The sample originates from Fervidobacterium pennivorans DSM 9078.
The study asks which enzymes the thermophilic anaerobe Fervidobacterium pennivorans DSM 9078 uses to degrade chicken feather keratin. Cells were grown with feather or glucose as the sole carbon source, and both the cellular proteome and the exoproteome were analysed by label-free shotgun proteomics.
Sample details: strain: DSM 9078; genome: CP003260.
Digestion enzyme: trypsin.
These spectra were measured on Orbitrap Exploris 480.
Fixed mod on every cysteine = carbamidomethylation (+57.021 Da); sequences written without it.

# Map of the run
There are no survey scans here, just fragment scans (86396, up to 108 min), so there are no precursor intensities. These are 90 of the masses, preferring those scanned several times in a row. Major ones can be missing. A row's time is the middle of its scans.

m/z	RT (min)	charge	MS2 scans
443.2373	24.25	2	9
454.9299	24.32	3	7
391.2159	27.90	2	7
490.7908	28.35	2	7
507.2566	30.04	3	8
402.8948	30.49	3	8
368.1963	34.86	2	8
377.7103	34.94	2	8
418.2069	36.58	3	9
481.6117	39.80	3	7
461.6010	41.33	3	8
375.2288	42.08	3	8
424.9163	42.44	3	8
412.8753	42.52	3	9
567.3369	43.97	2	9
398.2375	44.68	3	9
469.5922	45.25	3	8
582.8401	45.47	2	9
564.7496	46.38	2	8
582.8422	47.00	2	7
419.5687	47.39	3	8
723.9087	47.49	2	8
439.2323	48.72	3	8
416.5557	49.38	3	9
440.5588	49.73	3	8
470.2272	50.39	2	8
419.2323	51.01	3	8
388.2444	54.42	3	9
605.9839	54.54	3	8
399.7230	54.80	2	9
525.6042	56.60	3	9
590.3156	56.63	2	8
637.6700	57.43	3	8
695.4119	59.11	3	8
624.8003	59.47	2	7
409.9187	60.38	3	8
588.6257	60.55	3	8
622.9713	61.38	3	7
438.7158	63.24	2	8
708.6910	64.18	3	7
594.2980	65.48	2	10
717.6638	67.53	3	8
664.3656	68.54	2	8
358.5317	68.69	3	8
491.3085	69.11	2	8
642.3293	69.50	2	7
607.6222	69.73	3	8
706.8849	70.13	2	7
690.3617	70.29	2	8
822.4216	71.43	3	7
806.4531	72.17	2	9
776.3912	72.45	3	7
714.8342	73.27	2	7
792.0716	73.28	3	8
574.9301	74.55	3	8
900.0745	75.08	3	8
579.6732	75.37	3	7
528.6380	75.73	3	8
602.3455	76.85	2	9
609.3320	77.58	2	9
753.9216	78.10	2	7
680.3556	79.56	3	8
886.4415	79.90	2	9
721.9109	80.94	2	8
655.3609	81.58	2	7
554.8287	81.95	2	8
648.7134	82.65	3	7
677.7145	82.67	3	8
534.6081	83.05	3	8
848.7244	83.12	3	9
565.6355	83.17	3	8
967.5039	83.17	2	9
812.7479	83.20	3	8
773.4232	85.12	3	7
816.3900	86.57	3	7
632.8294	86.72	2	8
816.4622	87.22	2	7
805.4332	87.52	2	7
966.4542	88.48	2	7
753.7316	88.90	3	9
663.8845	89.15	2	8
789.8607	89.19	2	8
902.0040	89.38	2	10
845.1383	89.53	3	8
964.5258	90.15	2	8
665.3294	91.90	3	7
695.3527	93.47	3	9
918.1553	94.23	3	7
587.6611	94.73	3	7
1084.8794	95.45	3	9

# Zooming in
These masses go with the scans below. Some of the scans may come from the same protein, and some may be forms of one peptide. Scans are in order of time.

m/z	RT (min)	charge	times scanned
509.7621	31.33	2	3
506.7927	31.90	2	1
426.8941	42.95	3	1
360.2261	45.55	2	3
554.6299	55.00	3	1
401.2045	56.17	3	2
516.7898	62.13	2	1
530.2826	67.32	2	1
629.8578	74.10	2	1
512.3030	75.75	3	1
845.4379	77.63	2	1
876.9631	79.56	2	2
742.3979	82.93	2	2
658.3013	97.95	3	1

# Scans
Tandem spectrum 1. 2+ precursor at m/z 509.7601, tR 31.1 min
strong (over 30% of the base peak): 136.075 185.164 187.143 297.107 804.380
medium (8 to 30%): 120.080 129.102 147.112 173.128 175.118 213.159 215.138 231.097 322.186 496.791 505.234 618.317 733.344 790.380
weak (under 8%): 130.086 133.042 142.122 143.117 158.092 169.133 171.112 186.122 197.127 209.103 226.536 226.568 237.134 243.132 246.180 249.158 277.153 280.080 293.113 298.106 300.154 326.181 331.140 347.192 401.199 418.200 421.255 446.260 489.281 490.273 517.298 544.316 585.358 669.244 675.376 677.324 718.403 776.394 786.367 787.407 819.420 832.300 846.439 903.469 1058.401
Leading candidate: TIADLSGGER (very strong)
Assignments: y(1)-17 (158.092), y(1) (175.118), a(2) (187.143), b(2)-18 (197.127), b(2) (215.138), int. IAD (300.154), b(4) (401.199), y(4) (418.200), y(5) (505.234), y(6) (618.317), y(7) (733.344), y(8)-18 (786.367), y(8) (804.380)

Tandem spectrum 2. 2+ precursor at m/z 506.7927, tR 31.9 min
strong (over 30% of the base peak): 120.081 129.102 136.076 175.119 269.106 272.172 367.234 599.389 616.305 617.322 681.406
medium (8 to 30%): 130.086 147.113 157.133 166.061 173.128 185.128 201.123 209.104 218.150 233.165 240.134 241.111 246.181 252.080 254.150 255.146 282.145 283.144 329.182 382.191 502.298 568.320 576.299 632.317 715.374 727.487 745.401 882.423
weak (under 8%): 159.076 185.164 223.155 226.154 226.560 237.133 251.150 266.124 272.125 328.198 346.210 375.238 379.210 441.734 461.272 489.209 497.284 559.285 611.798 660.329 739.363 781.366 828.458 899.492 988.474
Leading candidate: IAIVGPNGSGK (strong)
Assignments: y(1)-18 (129.102), y(1)-17 (130.086), y(1) (147.113), a(2) (157.133), b(2) (185.128), y(10)-17^2+ (441.734), y(6) (559.285), y(7) (616.305), y(8) (715.374), y(9) (828.458), y(10) (899.492)

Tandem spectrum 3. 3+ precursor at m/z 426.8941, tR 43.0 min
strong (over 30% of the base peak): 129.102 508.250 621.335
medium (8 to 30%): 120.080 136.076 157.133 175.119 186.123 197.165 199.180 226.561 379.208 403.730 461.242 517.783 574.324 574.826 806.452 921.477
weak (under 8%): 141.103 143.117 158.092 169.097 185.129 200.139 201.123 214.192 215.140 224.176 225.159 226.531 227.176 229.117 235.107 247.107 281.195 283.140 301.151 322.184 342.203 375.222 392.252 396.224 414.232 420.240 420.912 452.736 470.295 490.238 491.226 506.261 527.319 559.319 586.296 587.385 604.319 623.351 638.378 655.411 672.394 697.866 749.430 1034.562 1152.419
Leading candidate: no reliable match
Several fragments fit a peptide of similar m/z: KLLDGKLEGFR [z=3] - y(1) (175.119), y(3) (379.208), b(4) (470.295), y(4) (508.250), b(5) (527.319), y(5) (621.335), b(6) (655.411), y(6) (749.430), y(7) (806.452), y(8) (921.477), y(9) (1034.562)

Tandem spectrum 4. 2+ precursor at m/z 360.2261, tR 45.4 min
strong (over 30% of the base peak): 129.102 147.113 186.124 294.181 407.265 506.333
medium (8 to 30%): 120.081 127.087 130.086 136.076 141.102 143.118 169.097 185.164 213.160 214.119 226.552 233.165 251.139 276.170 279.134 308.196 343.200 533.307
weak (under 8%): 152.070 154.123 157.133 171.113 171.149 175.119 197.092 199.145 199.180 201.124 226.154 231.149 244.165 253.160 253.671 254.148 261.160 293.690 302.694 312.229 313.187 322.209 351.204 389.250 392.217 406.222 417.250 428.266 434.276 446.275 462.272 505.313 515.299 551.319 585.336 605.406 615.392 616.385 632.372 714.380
Leading candidate: none found

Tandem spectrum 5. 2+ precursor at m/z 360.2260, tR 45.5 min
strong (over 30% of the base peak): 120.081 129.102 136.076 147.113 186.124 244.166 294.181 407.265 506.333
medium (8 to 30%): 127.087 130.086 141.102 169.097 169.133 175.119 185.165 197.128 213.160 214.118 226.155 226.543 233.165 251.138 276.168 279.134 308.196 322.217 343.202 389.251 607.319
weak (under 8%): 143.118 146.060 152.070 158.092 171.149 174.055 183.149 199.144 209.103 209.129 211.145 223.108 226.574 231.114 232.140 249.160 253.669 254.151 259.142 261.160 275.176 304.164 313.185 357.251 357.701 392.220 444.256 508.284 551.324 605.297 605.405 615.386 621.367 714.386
Leading candidate: not identified

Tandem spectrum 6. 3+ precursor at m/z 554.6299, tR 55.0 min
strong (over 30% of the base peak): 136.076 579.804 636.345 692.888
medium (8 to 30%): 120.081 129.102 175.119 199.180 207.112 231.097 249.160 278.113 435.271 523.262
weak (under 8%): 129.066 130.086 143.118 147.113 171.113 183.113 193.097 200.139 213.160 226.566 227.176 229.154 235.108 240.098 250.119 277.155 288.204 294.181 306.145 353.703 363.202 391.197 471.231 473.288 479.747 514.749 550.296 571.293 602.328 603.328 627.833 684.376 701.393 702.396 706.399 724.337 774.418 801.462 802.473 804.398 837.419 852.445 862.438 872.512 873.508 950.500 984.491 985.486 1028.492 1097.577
Leading candidate: GGYIIISHDRDFLR (very strong)
Assignments: immonium F (120.081), immonium Y (136.076), y(1) (175.119), int. II-28 (199.180), int. II (227.176), int. YI-28 (249.160), a(3) (250.119), int. YI (277.155), b(3) (278.113), y(2) (288.204), y(5)^2+ (353.703), a(4) (363.202), b(4) (391.197), y(3) (435.271), y(7)-17^2+ (471.231), y(7)^2+ (479.747), y(8)-17^2+ (514.749), y(8)^2+ (523.262), y(4) (550.296), y(9)-17^2+ (571.293), y(9)^2+ (579.804), y(10)-17^2+ (627.833), y(10)^2+ (636.345), y(11)-17^2+ (684.376), y(11)^2+ (692.888), y(5) (706.399), y(12)^2+ (774.418), y(6)-17 (804.398), y(8)-17 (1028.492)

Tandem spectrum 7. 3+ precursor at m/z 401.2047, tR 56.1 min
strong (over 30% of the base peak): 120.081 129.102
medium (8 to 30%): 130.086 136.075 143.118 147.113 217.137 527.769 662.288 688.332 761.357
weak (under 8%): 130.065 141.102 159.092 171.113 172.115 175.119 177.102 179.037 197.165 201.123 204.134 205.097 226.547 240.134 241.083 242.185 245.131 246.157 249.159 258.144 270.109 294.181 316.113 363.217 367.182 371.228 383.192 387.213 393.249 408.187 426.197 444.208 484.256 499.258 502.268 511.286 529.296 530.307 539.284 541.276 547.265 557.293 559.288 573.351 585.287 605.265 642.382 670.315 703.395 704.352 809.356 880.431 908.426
Leading candidate: FGFRGEDVFK (very strong)
Assignments: immonium F (120.081), y(1)-18 (129.102), y(1)-17 (130.086), y(1) (147.113), a(2) (177.102), b(2) (205.097), y(2) (294.181), y(3) (393.249), y(8)^2+ (499.258), y(9)^2+ (527.769), b(7) (809.356), a(8) (880.431), b(8) (908.426)

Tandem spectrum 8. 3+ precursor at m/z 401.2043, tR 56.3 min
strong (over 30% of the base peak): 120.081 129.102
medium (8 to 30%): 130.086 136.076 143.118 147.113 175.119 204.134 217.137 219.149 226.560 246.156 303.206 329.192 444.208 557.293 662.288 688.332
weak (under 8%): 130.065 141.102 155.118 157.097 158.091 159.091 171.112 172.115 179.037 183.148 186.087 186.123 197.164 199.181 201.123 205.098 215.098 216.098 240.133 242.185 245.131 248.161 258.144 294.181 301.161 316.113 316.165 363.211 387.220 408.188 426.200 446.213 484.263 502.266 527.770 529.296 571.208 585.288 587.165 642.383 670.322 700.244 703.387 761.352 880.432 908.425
The same precursor as scan 7 and at about the same time. Shared peaks include that scan's b(2), b(8), y(1), y(2) and y(9)^2+.
Leading candidate: FGFRGEDVFK (strong)
Assignments: immonium F (120.081), y(1)-18 (129.102), y(1)-17 (130.086), y(1) (147.113), b(2) (205.098), y(2) (294.181), y(9)^2+ (527.770), a(8) (880.432), b(8) (908.425)

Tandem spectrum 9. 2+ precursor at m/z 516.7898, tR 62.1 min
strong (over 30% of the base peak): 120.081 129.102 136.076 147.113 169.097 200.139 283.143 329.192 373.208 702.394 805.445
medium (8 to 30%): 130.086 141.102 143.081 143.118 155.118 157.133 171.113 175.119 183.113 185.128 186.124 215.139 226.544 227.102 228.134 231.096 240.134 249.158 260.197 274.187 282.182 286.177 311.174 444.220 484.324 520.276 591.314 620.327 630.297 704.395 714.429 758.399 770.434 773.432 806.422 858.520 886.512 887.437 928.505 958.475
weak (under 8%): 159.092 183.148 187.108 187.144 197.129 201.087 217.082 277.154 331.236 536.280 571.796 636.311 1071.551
Leading candidate: NLTIAFPEK (very strong)
Assignments: immonium F (120.081), y(1)-18 (129.102), y(1)-17 (130.086), y(1) (147.113), a(2) (200.139), b(2) (228.134), int. TIA (286.177), b(3)-18 (311.174), y(3) (373.208), y(4) (520.276), y(5) (591.314), y(6) (704.395), y(7) (805.445)
Looks chimeric with: FYPALAEKWDGPR [z=3] - y(1) (175.119), y(3) (329.192), y(4) (444.220), y(5) (630.297), y(6) (758.399), y(7) (887.437), y(8) (958.475), y(9) (1071.551)

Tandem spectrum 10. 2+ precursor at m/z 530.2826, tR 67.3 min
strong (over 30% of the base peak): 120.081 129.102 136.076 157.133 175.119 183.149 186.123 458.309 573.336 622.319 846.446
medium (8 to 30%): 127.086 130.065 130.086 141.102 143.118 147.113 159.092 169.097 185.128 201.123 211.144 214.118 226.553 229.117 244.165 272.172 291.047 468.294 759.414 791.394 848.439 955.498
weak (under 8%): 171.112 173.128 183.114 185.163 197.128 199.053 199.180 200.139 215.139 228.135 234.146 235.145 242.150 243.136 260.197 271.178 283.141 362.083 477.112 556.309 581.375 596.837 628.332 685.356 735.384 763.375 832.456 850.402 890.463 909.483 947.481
Leading candidate: NVSWDGLLR (very strong)
Assignments: immonium W (159.092), y(1) (175.119), a(2) (186.123), b(2) (214.118), y(2)-17 (271.178), b(3)-18 (283.141), y(4) (458.309), y(5)-17 (556.309), y(5) (573.336), y(6) (759.414), y(7) (846.446)

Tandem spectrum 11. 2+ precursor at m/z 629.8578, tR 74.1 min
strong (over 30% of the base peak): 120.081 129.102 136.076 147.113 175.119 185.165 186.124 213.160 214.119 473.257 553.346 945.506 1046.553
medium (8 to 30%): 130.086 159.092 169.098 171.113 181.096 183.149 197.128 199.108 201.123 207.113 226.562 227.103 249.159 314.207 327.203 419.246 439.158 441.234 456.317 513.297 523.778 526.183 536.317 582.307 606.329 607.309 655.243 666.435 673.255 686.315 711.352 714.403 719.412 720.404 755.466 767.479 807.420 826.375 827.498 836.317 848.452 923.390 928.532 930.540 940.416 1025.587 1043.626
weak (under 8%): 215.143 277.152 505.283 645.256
Leading candidate: none found

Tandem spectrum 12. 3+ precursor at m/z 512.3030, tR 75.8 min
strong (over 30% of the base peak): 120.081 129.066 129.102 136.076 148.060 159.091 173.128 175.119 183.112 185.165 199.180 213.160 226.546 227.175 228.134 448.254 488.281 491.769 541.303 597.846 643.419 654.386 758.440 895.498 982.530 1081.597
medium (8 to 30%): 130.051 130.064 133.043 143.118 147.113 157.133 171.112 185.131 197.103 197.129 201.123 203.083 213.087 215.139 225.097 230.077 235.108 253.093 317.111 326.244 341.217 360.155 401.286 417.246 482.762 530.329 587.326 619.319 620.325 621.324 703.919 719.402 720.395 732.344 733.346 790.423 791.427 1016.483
Leading candidate: GAVLLVSHDLELIR (very strong)
Assignments: b(2) (129.066), int. AV-28 (143.118), int. AV (171.112), y(1) (175.119), int. VL-28 (185.165), int. SH-28 (197.103), int. LL-28 (199.180), int. VL (213.160), int. SH (225.097), int. LL (227.175), b(3) (228.134), int. HD (253.093), int. VLL (326.244), b(4) (341.217), y(3) (401.286), y(7)^2+ (448.254), y(8)-18^2+ (482.762), y(8)^2+ (491.769), y(4) (530.329), y(9)^2+ (541.303), y(10)^2+ (597.846), y(11)^2+ (654.386), y(12)^2+ (703.919), y(6) (758.440), y(7) (895.498), y(8) (982.530), y(9) (1081.597)

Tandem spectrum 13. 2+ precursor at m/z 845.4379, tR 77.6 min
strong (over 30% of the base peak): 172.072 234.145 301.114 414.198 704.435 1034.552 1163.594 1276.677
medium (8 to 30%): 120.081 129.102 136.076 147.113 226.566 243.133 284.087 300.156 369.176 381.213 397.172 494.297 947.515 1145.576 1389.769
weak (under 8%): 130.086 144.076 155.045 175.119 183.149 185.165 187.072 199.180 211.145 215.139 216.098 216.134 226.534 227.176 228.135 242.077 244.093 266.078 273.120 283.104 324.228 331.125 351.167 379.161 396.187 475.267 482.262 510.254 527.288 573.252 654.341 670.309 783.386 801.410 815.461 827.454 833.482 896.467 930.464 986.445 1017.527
Leading candidate: NGELLESNEPILFSK (very strong)
Assignments: immonium F (120.081), y(1)-18 (129.102), y(1)-17 (130.086), a(2) (144.076), y(1) (147.113), b(2)-17 (155.045), b(2) (172.072), int. PI-28 (183.149), int. GE (187.072), int. LL-28 (199.180), int. PI (211.145), int. EL-28 (215.139), int. NE-28 (216.098), y(2)-18 (216.134), int. LL (227.176), y(2) (234.145), int. EL (243.133), int. NE (244.093), a(3) (273.120), b(3)-18 (283.104), b(3)-17 (284.087), int. GEL (300.156), b(3) (301.114), int. PIL (324.228), int. ESN (331.125), y(3) (381.213), b(4)-18 (396.187), b(4)-17 (397.172), b(4) (414.198), y(4) (494.297), b(5)-17 (510.254), b(5) (527.288), y(6) (704.435), y(7)-18 (815.461), y(7) (833.482), y(8) (947.515), b(9) (986.445), y(9)-17 (1017.527), y(9) (1034.552), y(10)-18 (1145.576), y(10) (1163.594), y(11) (1276.677), y(12) (1389.769)

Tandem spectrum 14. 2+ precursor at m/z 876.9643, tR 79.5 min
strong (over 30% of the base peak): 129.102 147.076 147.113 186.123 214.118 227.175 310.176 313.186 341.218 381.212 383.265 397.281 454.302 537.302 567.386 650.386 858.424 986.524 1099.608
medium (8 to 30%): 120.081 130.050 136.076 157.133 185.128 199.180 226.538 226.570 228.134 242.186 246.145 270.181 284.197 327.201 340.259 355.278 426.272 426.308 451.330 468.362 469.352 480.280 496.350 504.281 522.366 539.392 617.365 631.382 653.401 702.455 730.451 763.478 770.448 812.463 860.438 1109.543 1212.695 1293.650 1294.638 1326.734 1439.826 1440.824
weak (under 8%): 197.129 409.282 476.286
Leading candidate: AIAGIFKDYQGEITVQ (moderate)
Assignments: immonium F (120.081), y(1)-17 (130.050), immonium Y (136.076), y(1) (147.076), a(2) (157.133), b(2) (185.128), y(2)-18 (228.134), y(2) (246.145), b(4) (313.186), b(5) (426.272), b(12) (1293.650)

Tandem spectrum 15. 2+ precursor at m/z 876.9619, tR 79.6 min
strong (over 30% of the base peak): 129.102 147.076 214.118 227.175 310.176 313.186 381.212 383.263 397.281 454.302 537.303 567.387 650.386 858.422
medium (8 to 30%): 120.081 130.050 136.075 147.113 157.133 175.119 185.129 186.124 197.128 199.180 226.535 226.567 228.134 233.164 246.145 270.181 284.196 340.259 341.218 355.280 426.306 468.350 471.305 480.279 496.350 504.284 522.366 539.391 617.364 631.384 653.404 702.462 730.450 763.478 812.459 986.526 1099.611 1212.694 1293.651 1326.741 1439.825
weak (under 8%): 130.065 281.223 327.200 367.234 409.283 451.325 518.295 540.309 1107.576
Leading candidate: AIAGIFKDYQGEITVQ (moderate)
Assignments: immonium F (120.081), y(1)-17 (130.050), immonium Y (136.075), y(1) (147.076), a(2) (157.133), b(2) (185.129), y(2)-18 (228.134), y(2) (246.145), b(4) (313.186), b(10) (1107.576), b(12) (1293.651)

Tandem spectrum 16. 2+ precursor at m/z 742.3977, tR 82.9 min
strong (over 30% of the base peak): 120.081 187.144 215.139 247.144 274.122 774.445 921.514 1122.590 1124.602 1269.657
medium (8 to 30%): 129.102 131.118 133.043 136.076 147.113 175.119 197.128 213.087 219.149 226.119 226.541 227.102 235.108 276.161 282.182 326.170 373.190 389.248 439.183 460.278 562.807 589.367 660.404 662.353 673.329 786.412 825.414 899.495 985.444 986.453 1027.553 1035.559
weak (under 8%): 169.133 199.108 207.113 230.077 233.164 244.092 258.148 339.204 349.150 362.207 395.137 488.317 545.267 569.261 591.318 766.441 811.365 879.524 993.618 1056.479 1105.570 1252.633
Leading candidate: TLFSNFNATVLTR (very strong)
Assignments: immonium F (120.081), y(1) (175.119), a(2) (187.144), b(2)-18 (197.128), int. FS-28 (207.113), b(2) (215.139), int. FS (235.108), int. FSN (349.150), b(3) (362.207), y(3) (389.248), y(4) (488.317), b(5)-18 (545.267), y(5) (589.367), y(6) (660.404), y(7) (774.445), y(8) (921.514), y(9) (1035.559), y(10)-17 (1105.570), y(10) (1122.590), y(11)-17 (1252.633), y(11) (1269.657)
Looks chimeric with: VFLPQLLQESGPR [z=2] - b(2) (247.144), y(6) (673.329), y(7) (786.412), y(8) (899.495), y(9) (1027.553), y(10) (1124.602)

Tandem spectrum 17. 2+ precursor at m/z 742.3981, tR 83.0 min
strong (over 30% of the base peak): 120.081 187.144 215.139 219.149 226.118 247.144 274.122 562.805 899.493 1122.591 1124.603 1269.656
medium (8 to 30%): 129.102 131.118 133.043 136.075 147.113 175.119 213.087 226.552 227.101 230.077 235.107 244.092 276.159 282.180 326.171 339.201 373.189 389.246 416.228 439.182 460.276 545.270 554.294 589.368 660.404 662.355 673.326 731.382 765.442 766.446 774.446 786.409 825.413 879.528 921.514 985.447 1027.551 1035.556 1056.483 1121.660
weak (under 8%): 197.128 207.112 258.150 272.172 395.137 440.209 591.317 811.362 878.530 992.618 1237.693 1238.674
The same precursor as scan 16 and at about the same time. The peaks in common include that scan's y(3), y(5), y(6), y(7), y(8), y(9), y(10) and y(11).
Leading candidate: TLFSNFNATVLTR (very strong)
Assignments: immonium F (120.081), y(1) (175.119), a(2) (187.144), b(2)-18 (197.128), b(2) (215.139), y(3) (389.246), b(5)-18 (545.270), y(5) (589.368), y(6) (660.404), y(7) (774.446), y(8) (921.514), y(9) (1035.556), y(10) (1122.591), y(11) (1269.656)
Looks chimeric with: VFLPQLLQESGPR [z=2] - b(2) (247.144), y(2) (272.172), y(4) (416.228), y(6) (673.326), y(7) (786.409), y(8) (899.493), y(9) (1027.551), y(10) (1124.603), y(11) (1237.693)

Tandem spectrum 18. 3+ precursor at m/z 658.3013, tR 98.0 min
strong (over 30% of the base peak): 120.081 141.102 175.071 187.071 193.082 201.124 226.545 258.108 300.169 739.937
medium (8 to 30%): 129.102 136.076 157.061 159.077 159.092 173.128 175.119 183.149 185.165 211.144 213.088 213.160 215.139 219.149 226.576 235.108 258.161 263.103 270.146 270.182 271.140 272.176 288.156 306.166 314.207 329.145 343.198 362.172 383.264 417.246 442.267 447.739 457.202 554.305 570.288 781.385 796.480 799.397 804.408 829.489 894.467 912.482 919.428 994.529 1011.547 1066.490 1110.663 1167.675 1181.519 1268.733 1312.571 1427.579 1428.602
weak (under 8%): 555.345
Leading candidate: IWVFDMDFDSYHLER (very strong)
Assignments: immonium F (120.081), immonium Y (136.076), immonium W (159.092), y(1) (175.119), a(2) (272.176), b(2) (300.169), y(3) (417.246), y(4) (554.305), y(6) (804.408), y(7) (919.428), y(8) (1066.490), y(9) (1181.519), y(10) (1312.571), y(11) (1427.579)
Looks chimeric with: IGVLLPLTGPLAAAGDLVKR [z=3] - b(3) (270.182), b(4) (383.264), y(8) (829.489), y(11) (1110.663), y(13) (1268.733)

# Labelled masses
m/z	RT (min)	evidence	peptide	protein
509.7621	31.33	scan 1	TIADLSGGER	ATPase component of ABC transporters with duplicated ATPase domain (H9UCZ1)
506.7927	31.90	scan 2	IAIVGPNGSGK	ATPase component of ABC transporters with duplicated ATPase domain (H9UCZ1)
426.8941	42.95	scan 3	no label	-
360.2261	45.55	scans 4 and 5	no label	-
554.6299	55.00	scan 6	GGYIIISHDRDFLR	ATPase component of ABC transporters with duplicated ATPase domain (H9UCZ1)
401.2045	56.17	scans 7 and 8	FGFRGEDVFK	ATPase component of ABC transporters with duplicated ATPase domain (H9UCZ1)
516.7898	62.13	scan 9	NLTIAFPEK	ATPase component of ABC transporters with duplicated ATPase domain (H9UCZ1)
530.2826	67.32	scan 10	NVSWDGLLR	ATPase component of ABC transporters with duplicated ATPase domain (H9UCZ1)
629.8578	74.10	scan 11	no label	-
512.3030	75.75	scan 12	GAVLLVSHDLELIR	ATPase component of ABC transporters with duplicated ATPase domain (H9UCZ1)
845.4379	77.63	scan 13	NGELLESNEPILFSK	ATPase component of ABC transporters with duplicated ATPase domain (H9UCZ1)
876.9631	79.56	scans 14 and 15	AIAGIFKDYQGEITVQ (uncertain)	ATPase component of ABC transporters with duplicated ATPase domain (H9UCZ1), if the peptide is right
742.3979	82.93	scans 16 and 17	TLFSNFNATVLTR	ATPase component of ABC transporters with duplicated ATPase domain (H9UCZ1)
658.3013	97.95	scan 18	IWVFDMDFDSYHLER	ATPase component of ABC transporters with duplicated ATPase domain (H9UCZ1)

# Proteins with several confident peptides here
- Scans 1, 2, 6, 7, 8, 9, 10, 12, 13, 16, 17 and 18: 10 peptides of ATPase component of ABC transporters with duplicated ATPase domain (Ferpe_1307, H9UCZ1). These scans cover residues 6-27, 163-176, 190-204, 290-298, 310-320, 384-403, 445-458 and 469-483 of its 579 residues. Scans 14 and 15 may belong here too.